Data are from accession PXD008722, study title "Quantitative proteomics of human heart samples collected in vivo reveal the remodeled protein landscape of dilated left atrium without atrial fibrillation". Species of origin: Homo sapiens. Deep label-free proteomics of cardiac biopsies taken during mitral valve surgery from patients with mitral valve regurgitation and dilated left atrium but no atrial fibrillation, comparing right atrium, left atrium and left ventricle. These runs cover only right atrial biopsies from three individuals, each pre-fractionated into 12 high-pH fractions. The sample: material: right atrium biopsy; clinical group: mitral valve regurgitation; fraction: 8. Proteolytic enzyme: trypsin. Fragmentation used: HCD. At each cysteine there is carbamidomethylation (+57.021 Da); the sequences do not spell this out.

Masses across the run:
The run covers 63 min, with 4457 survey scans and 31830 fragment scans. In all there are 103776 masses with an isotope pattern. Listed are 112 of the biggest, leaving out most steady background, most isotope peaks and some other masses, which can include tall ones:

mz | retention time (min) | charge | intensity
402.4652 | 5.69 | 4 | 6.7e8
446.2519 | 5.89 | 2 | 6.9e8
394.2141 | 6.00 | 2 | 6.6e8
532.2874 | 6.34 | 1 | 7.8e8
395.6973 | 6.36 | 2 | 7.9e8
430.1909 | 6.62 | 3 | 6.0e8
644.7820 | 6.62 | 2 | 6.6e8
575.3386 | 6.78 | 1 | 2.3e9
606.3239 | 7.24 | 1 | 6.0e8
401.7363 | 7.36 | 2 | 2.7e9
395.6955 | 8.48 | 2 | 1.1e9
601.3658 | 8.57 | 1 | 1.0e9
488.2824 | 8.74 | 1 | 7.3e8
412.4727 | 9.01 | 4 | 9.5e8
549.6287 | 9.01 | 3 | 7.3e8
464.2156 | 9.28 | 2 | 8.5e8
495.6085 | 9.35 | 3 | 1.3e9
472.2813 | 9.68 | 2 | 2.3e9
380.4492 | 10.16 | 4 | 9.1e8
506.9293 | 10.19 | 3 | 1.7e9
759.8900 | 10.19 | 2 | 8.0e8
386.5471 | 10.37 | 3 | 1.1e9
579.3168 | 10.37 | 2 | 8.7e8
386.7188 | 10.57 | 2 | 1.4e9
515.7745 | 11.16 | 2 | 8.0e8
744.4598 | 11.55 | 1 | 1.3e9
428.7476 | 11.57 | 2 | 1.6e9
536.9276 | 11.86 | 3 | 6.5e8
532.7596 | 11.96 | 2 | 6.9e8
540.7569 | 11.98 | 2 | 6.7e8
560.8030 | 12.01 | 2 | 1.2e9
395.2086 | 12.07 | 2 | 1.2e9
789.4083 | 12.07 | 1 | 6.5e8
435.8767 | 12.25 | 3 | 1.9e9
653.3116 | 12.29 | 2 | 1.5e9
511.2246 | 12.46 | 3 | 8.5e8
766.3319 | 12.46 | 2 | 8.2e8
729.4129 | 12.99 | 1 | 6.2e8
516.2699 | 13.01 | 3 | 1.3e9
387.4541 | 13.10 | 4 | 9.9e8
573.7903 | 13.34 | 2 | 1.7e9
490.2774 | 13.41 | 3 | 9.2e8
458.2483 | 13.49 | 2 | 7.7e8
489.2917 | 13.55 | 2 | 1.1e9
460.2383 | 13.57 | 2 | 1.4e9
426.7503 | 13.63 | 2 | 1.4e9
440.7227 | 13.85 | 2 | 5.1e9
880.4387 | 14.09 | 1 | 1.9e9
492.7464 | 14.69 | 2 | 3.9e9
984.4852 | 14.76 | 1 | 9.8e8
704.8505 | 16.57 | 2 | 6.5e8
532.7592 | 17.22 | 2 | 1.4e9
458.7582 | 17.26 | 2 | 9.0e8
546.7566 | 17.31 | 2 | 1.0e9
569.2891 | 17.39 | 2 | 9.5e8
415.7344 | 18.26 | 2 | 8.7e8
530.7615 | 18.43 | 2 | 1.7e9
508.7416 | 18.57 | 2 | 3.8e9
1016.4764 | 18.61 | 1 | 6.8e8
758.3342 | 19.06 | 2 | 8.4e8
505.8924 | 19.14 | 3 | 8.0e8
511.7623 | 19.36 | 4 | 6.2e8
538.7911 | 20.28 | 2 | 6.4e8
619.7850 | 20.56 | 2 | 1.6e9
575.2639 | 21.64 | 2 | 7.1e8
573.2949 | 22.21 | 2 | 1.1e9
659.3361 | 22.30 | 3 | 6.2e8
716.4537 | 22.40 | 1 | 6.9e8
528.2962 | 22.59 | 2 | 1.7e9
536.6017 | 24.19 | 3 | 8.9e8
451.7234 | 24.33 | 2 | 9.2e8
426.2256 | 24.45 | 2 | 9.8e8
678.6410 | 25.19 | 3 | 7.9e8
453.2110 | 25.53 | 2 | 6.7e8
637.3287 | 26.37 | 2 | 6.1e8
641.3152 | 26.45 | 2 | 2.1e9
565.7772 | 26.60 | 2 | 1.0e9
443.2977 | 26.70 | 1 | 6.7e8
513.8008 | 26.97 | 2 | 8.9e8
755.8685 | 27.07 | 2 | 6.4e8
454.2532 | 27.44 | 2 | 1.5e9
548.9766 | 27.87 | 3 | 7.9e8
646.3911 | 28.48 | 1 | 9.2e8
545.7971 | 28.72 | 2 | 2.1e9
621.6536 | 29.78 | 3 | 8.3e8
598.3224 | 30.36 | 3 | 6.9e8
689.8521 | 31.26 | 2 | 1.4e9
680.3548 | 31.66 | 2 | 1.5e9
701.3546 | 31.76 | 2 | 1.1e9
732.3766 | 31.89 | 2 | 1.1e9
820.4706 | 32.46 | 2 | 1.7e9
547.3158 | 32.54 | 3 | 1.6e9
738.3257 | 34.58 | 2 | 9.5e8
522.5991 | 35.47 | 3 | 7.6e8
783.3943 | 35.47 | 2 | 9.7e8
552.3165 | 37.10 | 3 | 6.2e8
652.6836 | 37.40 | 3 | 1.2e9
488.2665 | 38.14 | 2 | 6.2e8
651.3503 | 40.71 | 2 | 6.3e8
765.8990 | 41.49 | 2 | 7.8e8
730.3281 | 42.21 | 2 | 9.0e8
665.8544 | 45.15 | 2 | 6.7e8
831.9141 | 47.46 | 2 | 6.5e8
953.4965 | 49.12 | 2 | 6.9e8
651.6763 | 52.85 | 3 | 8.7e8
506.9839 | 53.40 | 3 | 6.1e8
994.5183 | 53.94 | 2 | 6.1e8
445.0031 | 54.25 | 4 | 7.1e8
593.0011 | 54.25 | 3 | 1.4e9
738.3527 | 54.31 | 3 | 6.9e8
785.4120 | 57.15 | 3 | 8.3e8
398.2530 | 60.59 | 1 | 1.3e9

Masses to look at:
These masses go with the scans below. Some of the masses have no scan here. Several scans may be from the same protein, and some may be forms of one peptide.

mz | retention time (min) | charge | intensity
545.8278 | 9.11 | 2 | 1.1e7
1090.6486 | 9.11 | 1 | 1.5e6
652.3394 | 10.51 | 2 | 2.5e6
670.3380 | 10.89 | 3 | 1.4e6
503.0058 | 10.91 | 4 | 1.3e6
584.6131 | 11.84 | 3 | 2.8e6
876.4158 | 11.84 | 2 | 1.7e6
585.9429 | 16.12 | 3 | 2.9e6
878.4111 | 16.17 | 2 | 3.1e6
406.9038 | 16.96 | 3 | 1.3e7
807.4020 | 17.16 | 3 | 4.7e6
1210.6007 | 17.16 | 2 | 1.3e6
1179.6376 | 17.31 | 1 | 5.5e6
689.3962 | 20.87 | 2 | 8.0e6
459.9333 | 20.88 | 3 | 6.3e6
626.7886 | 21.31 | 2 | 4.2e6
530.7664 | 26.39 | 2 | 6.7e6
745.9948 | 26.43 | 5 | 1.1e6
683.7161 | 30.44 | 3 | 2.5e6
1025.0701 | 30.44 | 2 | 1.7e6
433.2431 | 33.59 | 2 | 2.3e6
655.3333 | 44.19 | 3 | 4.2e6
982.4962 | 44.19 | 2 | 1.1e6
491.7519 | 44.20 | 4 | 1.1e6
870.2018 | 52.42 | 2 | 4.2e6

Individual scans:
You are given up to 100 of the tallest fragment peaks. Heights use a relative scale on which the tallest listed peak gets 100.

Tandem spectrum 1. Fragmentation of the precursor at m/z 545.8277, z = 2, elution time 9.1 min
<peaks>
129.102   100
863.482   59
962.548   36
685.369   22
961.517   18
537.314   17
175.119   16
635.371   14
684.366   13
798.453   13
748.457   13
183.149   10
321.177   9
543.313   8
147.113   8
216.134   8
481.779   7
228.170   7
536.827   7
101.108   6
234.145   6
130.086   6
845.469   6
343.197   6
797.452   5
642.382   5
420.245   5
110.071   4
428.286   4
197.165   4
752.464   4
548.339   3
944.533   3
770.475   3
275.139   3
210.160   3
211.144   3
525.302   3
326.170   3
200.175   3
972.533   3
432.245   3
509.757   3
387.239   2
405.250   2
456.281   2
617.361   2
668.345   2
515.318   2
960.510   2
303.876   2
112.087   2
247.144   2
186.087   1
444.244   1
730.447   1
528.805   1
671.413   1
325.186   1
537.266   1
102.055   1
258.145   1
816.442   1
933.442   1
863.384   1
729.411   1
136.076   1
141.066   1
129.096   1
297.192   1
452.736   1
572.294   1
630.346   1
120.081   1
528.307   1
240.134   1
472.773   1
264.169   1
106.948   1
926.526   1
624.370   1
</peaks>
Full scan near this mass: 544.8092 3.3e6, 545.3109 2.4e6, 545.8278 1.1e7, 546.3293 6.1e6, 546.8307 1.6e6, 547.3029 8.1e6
Match: KVDISKVSSK
Posterior probability: 0.99
From: Microtubule-associated protein 4 (MAP4, P27816)
Fragment assignments:
  101.108 a1
  129.102 y1-H2O
  130.086 y1-NH3
  147.113 y1
  200.175 a2
  210.160 b2-H2O
  211.144 b2-NH3
  216.134 y2-H2O
  228.170 b2
  234.145 y2
  321.177 y3
  325.186 b3-H2O
  326.170 b3-NH3
  343.197 b3
  420.245 y4
  428.286 a4
  432.245 y8++
  444.244 internal-DISK
  456.281 b4
  472.773 b9++
  481.779 y9++
  515.318 a5
  525.302 b5-H2O
  537.314 precursor-NH3++
  543.313 b5
  548.339 y5
  617.361 y6-H2O
  635.371 y6
  671.413 b6
  730.447 y7-H2O
  748.457 y7
  752.464 b7-H2O
  770.475 b7
  845.469 y8-H2O
  863.482 y8
  926.526 b9-H2O
  944.533 b9
  962.548 y9

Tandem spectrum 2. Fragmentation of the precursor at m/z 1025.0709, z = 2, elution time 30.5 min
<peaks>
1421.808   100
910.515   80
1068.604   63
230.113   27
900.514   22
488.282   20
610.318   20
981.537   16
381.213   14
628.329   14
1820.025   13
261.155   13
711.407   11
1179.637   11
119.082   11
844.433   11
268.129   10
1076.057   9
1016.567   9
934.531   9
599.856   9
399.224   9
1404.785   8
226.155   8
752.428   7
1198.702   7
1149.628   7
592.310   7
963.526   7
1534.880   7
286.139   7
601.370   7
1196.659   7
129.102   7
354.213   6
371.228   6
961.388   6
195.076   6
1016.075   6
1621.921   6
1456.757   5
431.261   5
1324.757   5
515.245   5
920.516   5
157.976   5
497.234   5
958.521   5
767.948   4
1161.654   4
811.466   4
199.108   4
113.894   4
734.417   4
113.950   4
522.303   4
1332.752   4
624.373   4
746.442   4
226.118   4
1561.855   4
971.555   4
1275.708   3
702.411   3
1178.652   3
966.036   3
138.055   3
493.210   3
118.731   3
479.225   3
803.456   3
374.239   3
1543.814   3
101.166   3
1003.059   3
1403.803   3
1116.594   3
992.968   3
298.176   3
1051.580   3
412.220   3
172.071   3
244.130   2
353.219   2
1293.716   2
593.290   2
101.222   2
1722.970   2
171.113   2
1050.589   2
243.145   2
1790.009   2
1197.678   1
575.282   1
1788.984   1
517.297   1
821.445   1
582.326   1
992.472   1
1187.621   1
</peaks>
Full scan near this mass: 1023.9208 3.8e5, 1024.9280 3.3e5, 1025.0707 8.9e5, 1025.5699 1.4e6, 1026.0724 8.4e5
Match: TQPTSLPKQPAPTTIGGLNK
Posterior probability: 0.99
From: Microtubule-associated protein 4 (MAP4, P27816)
Fragment assignments:
  129.102 y1-H2O
  171.113 internal-IG
  199.108 internal-PT
  226.118 internal-QP
  226.155 internal-PK
  230.113 b2
  243.145 y2-H2O
  244.130 y2-NH3
  261.155 y2
  268.129 internal-PTS-H2O
  286.139 internal-PTS
  298.176 internal-SLP
  354.213 internal-PKQ
  374.239 y3
  399.224 internal-PTSL
  431.261 y4
  488.282 y5
  497.234 b5-H2O
  515.245 b5
  522.303 internal-PKQPA
  601.370 y6
  610.318 b6-H2O
  624.373 internal-PTSLPK
  628.329 b6
  702.411 y7
  711.407 y14++
  767.948 y15++
  803.456 y8
  811.466 y16++
  900.514 y9
  910.515 y18++
  963.526 b9-H2O
  966.036 y19-NH3++
  971.555 y10
  981.537 b9
  1050.589 y11-H2O
  1051.580 y11-NH3
  1068.604 y11
  1149.628 b11
  1178.652 y12-H2O
  1179.637 y12-NH3
  1196.659 y12
  1324.757 y13
  1403.803 y14-H2O
  1404.785 y14-NH3
  1421.808 y14
  1534.880 y15
  1561.855 b15
  1621.921 y16
  1722.970 y17
  1788.984 b18
  1820.025 y18

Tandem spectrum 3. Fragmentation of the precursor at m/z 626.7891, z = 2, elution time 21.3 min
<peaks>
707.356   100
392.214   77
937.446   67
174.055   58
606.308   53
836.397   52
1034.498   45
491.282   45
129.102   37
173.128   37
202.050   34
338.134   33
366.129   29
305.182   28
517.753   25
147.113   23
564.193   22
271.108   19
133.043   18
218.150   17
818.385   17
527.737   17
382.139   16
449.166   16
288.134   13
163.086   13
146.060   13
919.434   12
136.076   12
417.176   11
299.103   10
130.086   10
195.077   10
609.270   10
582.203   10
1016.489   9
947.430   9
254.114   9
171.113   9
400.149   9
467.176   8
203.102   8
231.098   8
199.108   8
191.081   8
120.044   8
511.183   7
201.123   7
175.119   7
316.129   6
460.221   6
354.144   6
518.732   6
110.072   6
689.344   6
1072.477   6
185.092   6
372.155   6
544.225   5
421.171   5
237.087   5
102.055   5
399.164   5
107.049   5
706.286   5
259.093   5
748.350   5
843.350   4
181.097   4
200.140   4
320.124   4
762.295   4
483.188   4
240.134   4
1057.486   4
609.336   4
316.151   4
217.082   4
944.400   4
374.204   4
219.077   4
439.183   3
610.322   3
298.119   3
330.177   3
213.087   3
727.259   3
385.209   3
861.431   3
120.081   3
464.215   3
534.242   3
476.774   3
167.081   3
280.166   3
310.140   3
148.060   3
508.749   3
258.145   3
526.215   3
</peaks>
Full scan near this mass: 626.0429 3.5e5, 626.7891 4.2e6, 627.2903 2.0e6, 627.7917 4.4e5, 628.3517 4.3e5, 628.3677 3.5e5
Match: W(diox)PTETDVSSAK
Posterior probability: 0.90
From: Microtubule-associated protein 4 (MAP4, P27816)
Fragment assignments:
  102.055 imm E
  129.102 y1-H2O
  130.086 y1-NH3
  147.113 y1
  171.113 internal-PT-CO
  181.097 internal-PT-H2O
  191.081 a1
  199.108 internal-PT
  200.140 y2-H2O
  201.123 y2-NH3
  203.102 internal-TE-CO
  213.087 internal-TE-H2O
  217.082 internal-TD
  218.150 y2
  231.098 internal-TE
  288.134 a2
  298.119 b2-H2O
  305.182 y3
  316.129 b2
  316.151 internal-TDV
  374.204 y4-H2O
  392.214 y4
  399.164 b3-H2O
  417.176 b3
  460.221 y9-H2O++
  491.282 y5
  508.749 y10-H2O++
  517.753 y10++
  544.225 internal-PTETD
  606.308 y6
  689.344 y7-H2O
  707.356 y7
  762.295 b6
  818.385 y8-H2O
  836.397 y8
  843.350 b7-H2O
  919.434 y9-H2O
  937.446 y9
  1016.489 y10-H2O
  1034.498 y10

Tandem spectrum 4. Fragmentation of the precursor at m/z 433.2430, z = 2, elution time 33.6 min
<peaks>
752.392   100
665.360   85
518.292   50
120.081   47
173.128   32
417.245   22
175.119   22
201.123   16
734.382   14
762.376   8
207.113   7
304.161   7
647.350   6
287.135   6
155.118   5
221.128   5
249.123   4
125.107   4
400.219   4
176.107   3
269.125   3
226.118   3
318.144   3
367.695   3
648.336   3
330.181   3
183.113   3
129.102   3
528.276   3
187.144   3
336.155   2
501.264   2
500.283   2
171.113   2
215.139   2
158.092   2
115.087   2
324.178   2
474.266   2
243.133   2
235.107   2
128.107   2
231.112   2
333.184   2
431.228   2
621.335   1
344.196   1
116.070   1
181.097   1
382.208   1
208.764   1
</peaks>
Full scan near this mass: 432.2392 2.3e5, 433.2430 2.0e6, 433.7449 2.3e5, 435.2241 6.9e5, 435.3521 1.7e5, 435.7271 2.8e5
Match: LSFTLER
Posterior probability: 0.99
From: Striated muscle preferentially expressed protein kinase (SPEG, Q15772)
Fragment assignments:
  120.081 imm F
  158.092 y1-NH3
  173.128 a2
  175.119 y1
  183.113 b2-H2O
  187.144 internal-TL-CO
  201.123 b2
  207.113 internal-SF-CO
  215.139 internal-TL
  221.128 internal-FT-CO
  231.112 internal-FT-H2O
  235.107 internal-SF
  243.133 internal-LE
  249.123 internal-FT
  287.135 y2-NH3
  304.161 y2
  318.144 internal-SFT-H2O
  324.178 y5-H2O++
  330.181 b3-H2O
  333.184 y5++
  336.155 internal-SFT
  367.695 y6-H2O++
  400.219 y3-NH3
  417.245 y3
  431.228 b4-H2O
  500.283 y4-H2O
  501.264 y4-NH3
  518.292 y4
  647.350 y5-H2O
  648.336 y5-NH3
  665.360 y5
  734.382 y6-H2O
  752.392 y6

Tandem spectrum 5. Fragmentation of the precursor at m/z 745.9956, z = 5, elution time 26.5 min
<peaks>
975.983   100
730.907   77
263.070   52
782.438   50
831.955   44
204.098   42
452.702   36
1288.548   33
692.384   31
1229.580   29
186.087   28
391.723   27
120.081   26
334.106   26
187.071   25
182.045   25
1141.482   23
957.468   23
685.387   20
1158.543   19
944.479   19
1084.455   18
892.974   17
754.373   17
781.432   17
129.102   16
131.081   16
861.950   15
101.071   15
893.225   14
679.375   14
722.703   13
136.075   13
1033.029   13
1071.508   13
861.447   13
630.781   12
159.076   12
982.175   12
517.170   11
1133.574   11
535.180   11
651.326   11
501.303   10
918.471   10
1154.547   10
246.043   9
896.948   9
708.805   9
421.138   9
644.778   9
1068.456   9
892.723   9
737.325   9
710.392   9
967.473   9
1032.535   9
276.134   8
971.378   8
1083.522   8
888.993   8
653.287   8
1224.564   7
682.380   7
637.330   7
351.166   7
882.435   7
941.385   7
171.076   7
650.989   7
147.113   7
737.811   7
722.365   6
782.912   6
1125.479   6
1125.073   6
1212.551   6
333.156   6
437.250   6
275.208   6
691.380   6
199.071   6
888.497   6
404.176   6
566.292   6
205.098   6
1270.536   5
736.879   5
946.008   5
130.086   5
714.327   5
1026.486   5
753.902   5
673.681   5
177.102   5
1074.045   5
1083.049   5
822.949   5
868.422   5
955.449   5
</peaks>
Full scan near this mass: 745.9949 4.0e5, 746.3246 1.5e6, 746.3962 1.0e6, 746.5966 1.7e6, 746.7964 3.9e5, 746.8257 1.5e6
Match: SAGIARPEEGRPVVSGTGNDITTPPNKELPPSPEKK
Posterior probability: 0.90
From: a variant or close relative of Microtubule-associated protein 4 (MAP4, P27816)
Fragment assignments:
  129.102 y1-H2O
  130.086 y1-NH3
  131.081 a2
  147.113 y1
  159.076 b2
  275.208 y2
  391.723 y7++
  437.250 internal-PPNK
  501.303 y4
  566.292 internal-PPNKE
  650.989 b20+++
  651.326 b20+++ isotope
  679.375 internal-PPNKEL
  682.380 y12++
  685.387 y6
  710.392 b14++
  722.365 b22+++
  722.703 b22+++ isotope
  730.907 y13++
  753.902 b15++
  781.432 y14++
  782.438 y7
  822.949 y15-H2O++
  831.955 y15++
  861.447 b18++
  861.950 b18++ isotope
  888.497 y16++
  888.993 y16++ isotope
  918.471 b19++
  944.479 b28+++
  946.008 y17++
  967.473 b20-NH3++
  975.983 b20++
  982.175 b29+++
  1074.045 b22-H2O++
  1083.049 b22++
  1133.574 b23++

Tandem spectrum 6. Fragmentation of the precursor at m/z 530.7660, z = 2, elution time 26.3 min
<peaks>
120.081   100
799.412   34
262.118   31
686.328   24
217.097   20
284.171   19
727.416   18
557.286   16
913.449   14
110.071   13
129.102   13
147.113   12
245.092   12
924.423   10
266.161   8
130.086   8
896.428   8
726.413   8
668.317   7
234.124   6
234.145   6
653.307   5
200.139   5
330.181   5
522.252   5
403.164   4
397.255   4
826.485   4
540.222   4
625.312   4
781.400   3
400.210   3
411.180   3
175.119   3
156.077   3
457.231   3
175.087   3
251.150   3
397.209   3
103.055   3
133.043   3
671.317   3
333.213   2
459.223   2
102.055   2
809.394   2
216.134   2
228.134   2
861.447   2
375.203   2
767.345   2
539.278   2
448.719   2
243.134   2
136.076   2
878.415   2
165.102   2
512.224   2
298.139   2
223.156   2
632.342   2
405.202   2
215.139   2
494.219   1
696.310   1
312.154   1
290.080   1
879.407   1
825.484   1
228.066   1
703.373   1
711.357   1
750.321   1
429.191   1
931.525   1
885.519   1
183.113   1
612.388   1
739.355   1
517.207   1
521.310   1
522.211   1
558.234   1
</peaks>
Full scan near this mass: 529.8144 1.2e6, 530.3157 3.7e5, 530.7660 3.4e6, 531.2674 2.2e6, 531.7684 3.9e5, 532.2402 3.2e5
Match: FNLECLHK
Posterior probability: 0.99
From: Indolethylamine N-methyltransferase (INMT, O95050)
Fragment assignments:
  102.055 imm E
  110.071 imm H
  120.081 imm F
  129.102 y1-H2O
  130.086 y1-NH3
  133.043 imm C(cam)
  147.113 y1
  200.139 internal-NL-CO
  215.139 internal-LE-CO
  223.156 internal-LH-CO
  228.134 internal-NL
  234.124 a2
  243.134 internal-LE
  245.092 b2-NH3
  251.150 internal-LH
  262.118 b2
  266.161 y2-H2O
  284.171 y2
  290.080 internal-EC
  375.203 b3
  397.255 y3
  400.210 y6++
  403.164 internal-LEC
  411.180 internal-CLH
  448.719 y7-NH3++
  457.231 y7++
  517.207 internal-NLEC
  522.252 precursor-NH3++
  539.278 y4-H2O
  540.222 internal-ECLH
  557.286 y4
  668.317 y5-H2O
  686.328 y5
  781.400 y6-H2O
  799.412 y6
  896.428 y7-NH3
  913.449 y7

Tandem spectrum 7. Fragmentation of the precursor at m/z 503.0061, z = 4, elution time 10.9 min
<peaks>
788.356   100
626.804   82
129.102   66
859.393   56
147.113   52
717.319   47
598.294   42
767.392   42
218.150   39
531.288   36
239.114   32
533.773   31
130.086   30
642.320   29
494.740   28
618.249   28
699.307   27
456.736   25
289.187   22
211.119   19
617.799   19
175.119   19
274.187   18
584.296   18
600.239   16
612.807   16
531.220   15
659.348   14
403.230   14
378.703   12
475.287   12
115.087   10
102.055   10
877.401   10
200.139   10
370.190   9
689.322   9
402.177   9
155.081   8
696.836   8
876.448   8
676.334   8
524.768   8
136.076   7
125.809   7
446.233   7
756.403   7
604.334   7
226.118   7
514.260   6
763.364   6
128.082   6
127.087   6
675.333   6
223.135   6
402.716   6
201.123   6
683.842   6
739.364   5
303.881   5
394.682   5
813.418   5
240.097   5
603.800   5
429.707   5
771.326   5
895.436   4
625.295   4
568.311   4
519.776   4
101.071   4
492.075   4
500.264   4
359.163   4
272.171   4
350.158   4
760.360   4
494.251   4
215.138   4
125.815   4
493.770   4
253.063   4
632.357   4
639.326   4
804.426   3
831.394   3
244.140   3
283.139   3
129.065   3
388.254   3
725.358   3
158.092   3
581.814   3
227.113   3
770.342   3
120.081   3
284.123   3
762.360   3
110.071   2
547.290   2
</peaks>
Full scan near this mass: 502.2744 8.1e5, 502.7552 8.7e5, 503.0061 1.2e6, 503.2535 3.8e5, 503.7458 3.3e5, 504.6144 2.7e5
Match: SRGPAGRTEPGEGPQQEVR at M+1
Posterior probability: 0.99
From: Striated muscle preferentially expressed protein kinase (SPEG, Q15772)
Fragment assignments:
  101.071 imm Q
  102.055 imm E
  158.092 y1-NH3
  175.119 y1
  226.118 internal-GPA
  227.113 b2-NH3
  244.140 b2
  274.187 y2
  283.139 internal-GPQ
  284.123 internal-EPG
  370.190 y6-NH3++
  378.703 y6++
  403.230 y3
  456.736 b9++
  514.260 y4-NH3
  524.768 b11-H2O++
  531.288 y4
  533.773 b11++
  598.294 b12++
  617.799 b13-H2O++
  626.804 b13++
  642.320 y5-NH3
  659.348 y5
  675.333 b14++
  739.364 b15++
  756.403 y6
  813.418 y7
  859.393 b17-NH3++
  895.436 b9-NH3

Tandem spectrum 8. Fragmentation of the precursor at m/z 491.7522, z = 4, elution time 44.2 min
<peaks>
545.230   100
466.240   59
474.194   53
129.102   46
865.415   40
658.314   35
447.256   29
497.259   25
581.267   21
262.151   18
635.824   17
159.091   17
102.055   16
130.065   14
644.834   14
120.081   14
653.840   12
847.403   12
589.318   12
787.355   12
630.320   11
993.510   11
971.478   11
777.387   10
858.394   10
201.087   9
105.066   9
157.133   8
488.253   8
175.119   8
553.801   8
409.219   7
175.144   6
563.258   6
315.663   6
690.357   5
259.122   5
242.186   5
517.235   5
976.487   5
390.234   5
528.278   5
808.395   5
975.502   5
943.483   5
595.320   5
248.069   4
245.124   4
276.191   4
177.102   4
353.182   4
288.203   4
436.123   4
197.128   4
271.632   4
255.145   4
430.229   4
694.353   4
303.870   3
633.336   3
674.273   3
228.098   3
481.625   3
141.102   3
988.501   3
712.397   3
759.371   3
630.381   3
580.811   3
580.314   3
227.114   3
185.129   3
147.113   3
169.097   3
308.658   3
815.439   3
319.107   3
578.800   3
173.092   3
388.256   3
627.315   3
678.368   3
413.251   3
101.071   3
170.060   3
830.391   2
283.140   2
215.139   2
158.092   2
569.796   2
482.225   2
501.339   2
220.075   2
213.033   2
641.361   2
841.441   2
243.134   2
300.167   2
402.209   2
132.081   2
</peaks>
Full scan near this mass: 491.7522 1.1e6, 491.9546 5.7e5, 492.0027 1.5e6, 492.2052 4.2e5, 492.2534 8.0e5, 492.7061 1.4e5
Match: SRDDALEAIKGNLDGFSR
Posterior probability: 0.99
From: Synergin gamma (SYNRG, Q9UMZ2)
Fragment assignments:
  102.055 imm E
  120.081 imm F
  157.133 internal-AL-CO
  158.092 y1-NH3
  173.092 internal-EA-CO
  175.119 y1
  185.129 internal-AL
  201.087 internal-EA
  215.139 internal-LE-CO
  227.114 b2-NH3
  242.186 internal-IK
  243.134 internal-LE
  245.124 y2-NH3
  262.151 y2
  300.167 internal-KGN
  402.209 y15++++
  409.219 y3
  413.251 internal-IKGN
  466.240 y4
  474.194 b4
  488.253 y9-H2O++
  497.259 y9++
  517.235 a5
  545.230 b5
  553.801 y10++
  563.258 y5-H2O
  569.796 b11-H2O++
  578.800 b11++
  580.314 y11-H2O++
  580.811 y11-NH3++
  581.267 y5
  589.318 y11++
  627.315 b12-NH3++
  630.320 a6
  635.824 b12++
  644.834 y12-H2O++
  653.840 y12++
  658.314 b6
  694.353 y6
  787.355 b7
  808.395 y7
  847.403 y8-H2O
  858.394 b8
  865.415 y8
  943.483 a9
  971.478 b9
  975.502 y9-H2O
  976.487 y9-NH3
  993.510 y9

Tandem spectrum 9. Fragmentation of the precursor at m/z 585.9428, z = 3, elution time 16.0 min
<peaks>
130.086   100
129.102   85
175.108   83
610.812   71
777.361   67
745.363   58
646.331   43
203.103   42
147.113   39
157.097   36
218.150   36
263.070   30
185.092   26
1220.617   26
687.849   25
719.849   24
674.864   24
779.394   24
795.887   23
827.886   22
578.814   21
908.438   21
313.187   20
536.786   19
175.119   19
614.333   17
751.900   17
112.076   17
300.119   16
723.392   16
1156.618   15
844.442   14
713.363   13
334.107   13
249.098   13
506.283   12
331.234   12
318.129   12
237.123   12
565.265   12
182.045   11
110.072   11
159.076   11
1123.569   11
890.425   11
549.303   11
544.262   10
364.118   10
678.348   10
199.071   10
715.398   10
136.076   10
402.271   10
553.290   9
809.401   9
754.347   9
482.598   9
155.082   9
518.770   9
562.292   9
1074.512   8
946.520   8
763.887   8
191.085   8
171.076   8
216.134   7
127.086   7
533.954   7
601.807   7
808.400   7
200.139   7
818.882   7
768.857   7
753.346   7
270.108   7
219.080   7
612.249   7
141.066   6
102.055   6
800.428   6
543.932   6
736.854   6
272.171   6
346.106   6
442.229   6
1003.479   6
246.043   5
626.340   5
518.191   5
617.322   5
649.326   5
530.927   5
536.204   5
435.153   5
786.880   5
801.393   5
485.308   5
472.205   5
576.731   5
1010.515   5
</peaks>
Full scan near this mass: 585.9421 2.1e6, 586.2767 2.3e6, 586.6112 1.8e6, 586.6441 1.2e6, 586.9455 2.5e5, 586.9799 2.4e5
Match: TTDM(ox)APSKETEM(ox)ALAK
Posterior probability: 0.99
From: Microtubule-associated protein 4 (MAP4, P27816)
Fragment assignments:
  102.055 imm E
  129.102 y1-H2O
  130.086 y1-NH3
  147.113 y1
  175.108 a2
  185.092 b2-H2O
  191.085 internal-M(ox)A-CO
  200.139 y2-H2O
  203.103 b2
  216.134 internal-SK
  218.150 y2
  219.080 internal-M(ox)A
  263.070 internal-DM(ox)
  300.119 b3-H2O
  313.187 internal-PSK
  318.129 b3
  331.234 y3
  334.107 internal-DM(ox)A
  346.106 internal-TDM(ox)-H2O
  364.118 internal-TDM(ox)
  402.271 y4
  435.153 internal-TDM(ox)A
  442.229 internal-PSKE
  472.205 b5-CH4SO
  485.308 y5-CH4SO
  518.191 b5-H2O
  518.770 y9++
  536.204 b5
  549.303 y5
  562.292 y10++
  578.814 y11-CH4SO++
  601.807 y11-H2O++
  610.812 y11++
  614.333 y12-CH4SO++
  646.331 y12++
  678.348 y6
  687.849 y13-CH4SO++
  715.398 y7-CH4SO
  719.849 y13++
  745.363 y14-CH4SO++
  777.361 y14++
  779.394 y7
  795.887 y15-CH4SO++
  818.882 y15-H2O++
  827.886 y15++
  844.442 y8-CH4SO
  890.425 y8-H2O
  908.438 y8
  1123.569 y10
  1156.618 y11-CH4SO
  1220.617 y11

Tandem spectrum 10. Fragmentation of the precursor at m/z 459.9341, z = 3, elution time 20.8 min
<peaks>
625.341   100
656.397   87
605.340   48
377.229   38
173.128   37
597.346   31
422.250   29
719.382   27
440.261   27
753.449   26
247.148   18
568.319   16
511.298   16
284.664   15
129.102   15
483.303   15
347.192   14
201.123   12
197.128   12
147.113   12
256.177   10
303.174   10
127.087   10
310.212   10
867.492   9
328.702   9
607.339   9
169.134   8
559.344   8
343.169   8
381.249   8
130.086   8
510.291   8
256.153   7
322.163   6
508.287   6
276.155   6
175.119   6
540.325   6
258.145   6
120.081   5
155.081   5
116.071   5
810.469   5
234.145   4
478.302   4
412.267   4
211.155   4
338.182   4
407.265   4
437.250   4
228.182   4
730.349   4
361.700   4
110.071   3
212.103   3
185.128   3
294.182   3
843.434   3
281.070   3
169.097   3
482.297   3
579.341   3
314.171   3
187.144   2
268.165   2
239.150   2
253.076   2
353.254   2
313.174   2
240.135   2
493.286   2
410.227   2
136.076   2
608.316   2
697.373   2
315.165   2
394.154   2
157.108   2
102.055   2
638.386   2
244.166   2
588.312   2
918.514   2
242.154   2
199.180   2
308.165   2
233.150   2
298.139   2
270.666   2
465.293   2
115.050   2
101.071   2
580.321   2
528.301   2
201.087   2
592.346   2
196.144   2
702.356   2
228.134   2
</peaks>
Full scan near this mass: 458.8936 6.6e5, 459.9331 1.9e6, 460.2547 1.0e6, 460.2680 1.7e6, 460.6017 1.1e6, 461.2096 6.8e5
Match: RVPSAGGPPVLAEK
Posterior probability: 0.99
From: Striated muscle preferentially expressed protein kinase (SPEG, Q15772)
Fragment assignments:
  102.055 imm E
  115.050 internal-GG
  120.081 b2-NH3++
  127.087 internal-GP-CO
  129.102 y1-H2O
  130.086 y1-NH3
  147.113 y1
  155.081 internal-GP
  169.134 internal-VP-CO
  185.128 internal-LA
  197.128 internal-VP
  201.087 internal-AE
  212.103 internal-GGP
  228.182 a2
  239.150 b2-NH3
  247.148 b5-H2O++
  256.153 b5++
  256.177 b2
  258.145 y2-H2O
  276.155 y2
  284.664 b6++
  294.182 internal-PPV
  310.212 internal-PVL
  313.174 b7++
  314.171 internal-LAE
  328.702 y6++
  347.192 y3
  361.700 b8++
  377.229 y7++
  381.249 internal-PVLA
  407.265 internal-PPVL
  410.227 b9++
  412.267 a4
  422.250 b4-H2O
  440.261 b4
  478.302 internal-PPVLA
  483.303 a5
  493.286 b5-H2O
  510.291 internal-PVLAE
  511.298 b5
  540.325 a6
  559.344 y5
  568.319 b6
  597.346 a7
  608.316 b7-NH3
  625.341 b7
  638.386 y6-H2O
  656.397 y6
  753.449 y7
  810.469 y8
  867.492 y9
  918.514 b10

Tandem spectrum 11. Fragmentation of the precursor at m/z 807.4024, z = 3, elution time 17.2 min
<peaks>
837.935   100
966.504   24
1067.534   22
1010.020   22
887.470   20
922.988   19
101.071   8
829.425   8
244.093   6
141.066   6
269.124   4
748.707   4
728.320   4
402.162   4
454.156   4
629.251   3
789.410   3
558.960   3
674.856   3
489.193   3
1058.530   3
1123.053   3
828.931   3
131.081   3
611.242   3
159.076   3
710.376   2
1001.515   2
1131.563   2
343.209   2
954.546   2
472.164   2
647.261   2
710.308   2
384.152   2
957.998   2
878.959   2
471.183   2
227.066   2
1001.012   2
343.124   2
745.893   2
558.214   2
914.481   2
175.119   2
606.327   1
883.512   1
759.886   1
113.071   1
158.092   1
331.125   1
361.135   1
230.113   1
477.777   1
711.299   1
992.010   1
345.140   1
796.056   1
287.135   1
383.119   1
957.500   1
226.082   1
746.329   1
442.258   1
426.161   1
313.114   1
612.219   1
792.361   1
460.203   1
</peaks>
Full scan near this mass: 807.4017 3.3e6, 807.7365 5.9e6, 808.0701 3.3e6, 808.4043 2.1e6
Match: GTQDSSAVPSAAHQEAPVTSRPAR
Posterior probability: 0.99
From: Striated muscle preferentially expressed protein kinase (SPEG, Q15772)
Fragment assignments:
  101.071 imm Q
  131.081 a2
  141.066 b2-H2O
  158.092 y1-NH3
  159.076 b2
  175.119 y1
  230.113 internal-TQ
  244.093 internal-QD
  269.124 b3-H2O
  287.135 b3
  313.114 internal-QDS-H2O
  331.125 internal-QDS
  343.209 y3
  345.140 internal-TQD
  361.135 internal-DSSA
  384.152 b4-H2O
  402.162 b4
  442.258 y8++
  471.183 b5-H2O
  472.164 b5-NH3
  477.777 y9++
  489.193 b5
  558.214 b6-H2O
  606.327 y11++
  629.251 b7-H2O
  647.261 b7
  674.856 y12++
  710.376 y13++
  728.320 b8-H2O
  745.893 y14++
  746.329 b8
  789.410 y15++
  828.931 y16-H2O++
  829.425 y16-NH3++
  837.935 y16++
  878.959 y17-NH3++
  883.512 y8
  887.470 y17++
  914.481 y18-NH3++
  922.988 y18++
  954.546 y9
  957.500 y19-H2O++
  957.998 y19-NH3++
  966.504 y19++
  1001.012 y20-H2O++
  1001.515 y20-NH3++
  1010.020 y20++
  1058.530 y21-H2O++
  1067.534 y21++
  1123.053 y22-NH3++
  1131.563 y22++

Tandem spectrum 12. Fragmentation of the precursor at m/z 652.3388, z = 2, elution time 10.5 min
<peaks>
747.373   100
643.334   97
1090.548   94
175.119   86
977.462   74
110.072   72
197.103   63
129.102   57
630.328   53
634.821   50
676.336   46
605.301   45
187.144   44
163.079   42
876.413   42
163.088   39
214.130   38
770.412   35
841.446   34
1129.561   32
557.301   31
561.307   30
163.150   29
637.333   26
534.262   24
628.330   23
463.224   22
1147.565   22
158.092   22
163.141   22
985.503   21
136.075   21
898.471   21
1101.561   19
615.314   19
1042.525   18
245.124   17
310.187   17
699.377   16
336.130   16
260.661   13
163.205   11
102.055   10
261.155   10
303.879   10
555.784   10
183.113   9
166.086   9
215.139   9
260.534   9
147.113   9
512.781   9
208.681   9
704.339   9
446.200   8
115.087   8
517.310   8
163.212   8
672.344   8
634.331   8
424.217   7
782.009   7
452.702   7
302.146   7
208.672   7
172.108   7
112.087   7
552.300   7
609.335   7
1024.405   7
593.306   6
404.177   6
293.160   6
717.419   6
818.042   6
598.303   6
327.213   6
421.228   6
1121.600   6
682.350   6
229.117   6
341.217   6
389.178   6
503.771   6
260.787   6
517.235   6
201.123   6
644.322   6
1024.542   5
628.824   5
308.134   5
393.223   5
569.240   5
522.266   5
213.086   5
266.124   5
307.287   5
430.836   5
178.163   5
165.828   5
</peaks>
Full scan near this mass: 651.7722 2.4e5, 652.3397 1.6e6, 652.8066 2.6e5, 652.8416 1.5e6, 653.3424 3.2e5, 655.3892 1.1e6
Match: GRLTEAAAAGSGSR
Posterior probability: 0.99
From: Very-long-chain (3R)-3-hydroxyacyl-CoA dehydratase 1 (HACD1, B0YJ81)
Fragment assignments:
  102.055 imm E
  112.087 imm R-NH3
  158.092 y1-NH3
  175.119 y1
  187.144 internal-LT-CO
  197.103 b2-NH3
  214.130 b2
  215.139 internal-LT
  245.124 y2-NH3
  302.146 y3-NH3
  310.187 b3-NH3
  327.213 b3
  389.178 y4-NH3
  421.228 b9++
  446.200 y5-NH3
  463.224 y5
  517.235 y6-NH3
  534.262 y6
  557.301 b5
  605.301 y7
  615.314 y13-NH3++
  643.334 precursor-H2O++
  676.336 y8
  682.350 b7-NH3
  699.377 b7
  747.373 y9
  770.412 b8
  841.446 b9
  876.413 y10
  898.471 b10
  977.462 y11
  985.503 b11
  1042.525 b12
  1090.548 y12
  1101.561 a13
  1129.561 b13

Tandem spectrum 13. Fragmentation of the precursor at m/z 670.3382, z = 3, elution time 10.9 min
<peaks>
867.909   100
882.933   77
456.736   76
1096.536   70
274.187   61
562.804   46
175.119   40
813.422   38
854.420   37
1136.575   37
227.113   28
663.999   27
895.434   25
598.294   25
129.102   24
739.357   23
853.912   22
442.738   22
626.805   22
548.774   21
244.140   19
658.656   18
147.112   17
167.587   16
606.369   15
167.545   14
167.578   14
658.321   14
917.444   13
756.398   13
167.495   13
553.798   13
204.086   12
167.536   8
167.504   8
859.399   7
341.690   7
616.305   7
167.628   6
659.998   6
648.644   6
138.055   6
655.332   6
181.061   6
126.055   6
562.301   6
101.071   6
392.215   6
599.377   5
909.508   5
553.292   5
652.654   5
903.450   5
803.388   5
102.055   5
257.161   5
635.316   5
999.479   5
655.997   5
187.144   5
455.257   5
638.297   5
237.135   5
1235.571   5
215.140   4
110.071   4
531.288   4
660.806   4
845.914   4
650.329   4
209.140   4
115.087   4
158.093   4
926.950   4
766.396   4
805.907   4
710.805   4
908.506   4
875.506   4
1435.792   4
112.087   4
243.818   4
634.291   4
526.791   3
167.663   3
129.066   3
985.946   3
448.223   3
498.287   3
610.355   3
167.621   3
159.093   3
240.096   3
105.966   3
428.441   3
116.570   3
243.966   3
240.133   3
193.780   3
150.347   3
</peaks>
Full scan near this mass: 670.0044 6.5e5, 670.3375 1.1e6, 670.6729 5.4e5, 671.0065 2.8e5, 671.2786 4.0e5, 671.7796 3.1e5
Match: SRGPAGRTEPGEGPQQEVR at M+1
Posterior probability: 0.99
From: Striated muscle preferentially expressed protein kinase (SPEG, Q15772)
Fragment assignments:
  101.071 imm Q
  102.055 imm E
  112.087 imm R-NH3
  129.066 internal-AG
  158.093 y1-NH3
  175.119 y1
  227.113 b2-NH3
  244.140 b2
  257.161 y2-NH3
  274.187 y2
  341.690 b7++
  392.215 b8++
  448.223 b9-NH3++
  456.736 b9++
  531.288 y4
  548.774 y10++
  598.294 b12++
  626.805 b13++
  663.999 precursor-H2O+++
  739.357 b15++
  756.398 y6
  766.396 b8-NH3
  803.388 b16++
  813.422 y7
  845.914 y16-NH3++
  854.420 y16++
  859.399 b17-NH3++
  867.909 b17++
  882.933 y17++
  895.434 b9-NH3
  917.444 b18++
  999.479 y9
  1096.536 y10
  1235.571 b13-NH3

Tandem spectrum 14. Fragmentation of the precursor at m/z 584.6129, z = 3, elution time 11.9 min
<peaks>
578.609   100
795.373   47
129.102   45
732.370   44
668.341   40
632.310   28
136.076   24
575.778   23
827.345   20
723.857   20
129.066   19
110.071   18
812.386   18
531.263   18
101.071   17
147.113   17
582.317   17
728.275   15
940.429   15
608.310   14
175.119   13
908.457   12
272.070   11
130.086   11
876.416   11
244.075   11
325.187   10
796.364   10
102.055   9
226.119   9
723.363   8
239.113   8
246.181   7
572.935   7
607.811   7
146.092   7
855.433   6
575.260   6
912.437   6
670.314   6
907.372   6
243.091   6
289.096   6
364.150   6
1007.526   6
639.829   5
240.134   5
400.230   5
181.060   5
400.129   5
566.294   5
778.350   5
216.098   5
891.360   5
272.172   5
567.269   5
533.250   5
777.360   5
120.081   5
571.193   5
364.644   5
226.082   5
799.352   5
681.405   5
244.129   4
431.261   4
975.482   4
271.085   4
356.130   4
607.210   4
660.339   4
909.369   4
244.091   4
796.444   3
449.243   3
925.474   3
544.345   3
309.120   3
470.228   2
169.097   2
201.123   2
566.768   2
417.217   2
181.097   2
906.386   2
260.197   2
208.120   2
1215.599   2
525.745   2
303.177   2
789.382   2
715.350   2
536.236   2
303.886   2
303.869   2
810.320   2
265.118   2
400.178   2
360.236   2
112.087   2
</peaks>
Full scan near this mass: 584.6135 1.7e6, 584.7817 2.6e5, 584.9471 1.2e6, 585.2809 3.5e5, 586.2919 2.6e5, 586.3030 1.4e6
Match: QCQGDRVIYTNNQR
Posterior probability: 0.99
From: Plasmalemma vesicle-associated protein (PLVAP, Q9BX97)
Fragment assignments:
  101.071 a1
  112.087 imm R-NH3
  136.076 imm Y
  175.119 y1
  216.098 internal-TN
  265.118 internal-YT
  271.085 b2-H2O
  272.070 b2-NH3
  289.096 b2
  303.177 y2
  364.150 b6-H2O++
  364.644 b6-NH3++
  400.129 b3-NH3
  417.217 y3
  470.228 b8-H2O++
  531.263 y4
  571.193 b5-H2O
  578.609 precursor-H2O+++
  582.317 y9++
  632.310 y5
  639.829 y10++
  668.341 y11++
  723.363 y12-H2O++
  723.857 y12-NH3++
  728.275 b6-NH3
  732.370 y12++
  777.360 y6-H2O
  778.350 y6-NH3
  795.373 y6
  812.386 y13++
  827.345 b7-NH3
  876.416 precursor++
  908.457 y7
  940.429 b8-NH3
  1007.526 y8

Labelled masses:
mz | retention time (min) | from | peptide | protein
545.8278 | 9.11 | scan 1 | KVDISKVSSK | MAP4
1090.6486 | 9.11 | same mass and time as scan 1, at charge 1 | KVDISKVSSK | MAP4
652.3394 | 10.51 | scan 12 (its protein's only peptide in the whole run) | GRLTEAAAAGSGSR | HACD1 (rests on one peptide)
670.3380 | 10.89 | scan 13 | SRGPAGRTEPGEGPQQEVR at M+1 | SPEG
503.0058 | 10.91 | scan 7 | SRGPAGRTEPGEGPQQEVR at M+1 | SPEG
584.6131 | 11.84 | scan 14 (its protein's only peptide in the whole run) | QCQGDRVIYTNNQR | PLVAP (rests on one peptide)
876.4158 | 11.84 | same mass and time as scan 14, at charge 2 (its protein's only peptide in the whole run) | QCQGDRVIYTNNQR | PLVAP (rests on one peptide)
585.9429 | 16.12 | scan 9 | TTDM(ox)APSKETEM(ox)ALAK | MAP4
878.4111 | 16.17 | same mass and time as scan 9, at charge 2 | TTDM(ox)APSKETEM(ox)ALAK | MAP4
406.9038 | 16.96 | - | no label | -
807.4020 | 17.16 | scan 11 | GTQDSSAVPSAAHQEAPVTSRPAR | SPEG
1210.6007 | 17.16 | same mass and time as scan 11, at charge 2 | GTQDSSAVPSAAHQEAPVTSRPAR | SPEG
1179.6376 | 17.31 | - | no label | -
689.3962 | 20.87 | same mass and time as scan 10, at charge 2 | RVPSAGGPPVLAEK | SPEG
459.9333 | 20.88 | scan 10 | RVPSAGGPPVLAEK | SPEG
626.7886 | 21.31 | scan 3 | W(diox)PTETDVSSAK | MAP4
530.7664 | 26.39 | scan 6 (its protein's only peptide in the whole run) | FNLECLHK | INMT (rests on one peptide)
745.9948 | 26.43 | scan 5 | SAGIARPEEGRPVVSGTGNDITTPPNKELPPSPEKK | a variant or close relative of MAP4
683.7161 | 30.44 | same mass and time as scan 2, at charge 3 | TQPTSLPKQPAPTTIGGLNK | MAP4
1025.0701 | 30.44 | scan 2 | TQPTSLPKQPAPTTIGGLNK | MAP4
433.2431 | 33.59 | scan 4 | LSFTLER | SPEG
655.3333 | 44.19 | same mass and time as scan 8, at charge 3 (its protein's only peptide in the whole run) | SRDDALEAIKGNLDGFSR | SYNRG (rests on one peptide)
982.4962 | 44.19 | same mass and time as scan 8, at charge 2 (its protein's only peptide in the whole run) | SRDDALEAIKGNLDGFSR | SYNRG (rests on one peptide)
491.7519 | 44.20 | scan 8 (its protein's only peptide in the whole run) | SRDDALEAIKGNLDGFSR | SYNRG (rests on one peptide)
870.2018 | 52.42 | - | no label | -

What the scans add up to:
- Scans 1, 2, 3, 5 and 9: 5 peptides of Microtubule-associated protein 4 (MAP4, P27816) or of its close relatives.
- Scans 4, 7, 10, 11 and 13: 4 peptides of Striated muscle preferentially expressed protein kinase (SPEG, Q15772). These scans cover residues 573-591, 2293-2306, 2457-2463 and 2770-2793 of its 3267 residues.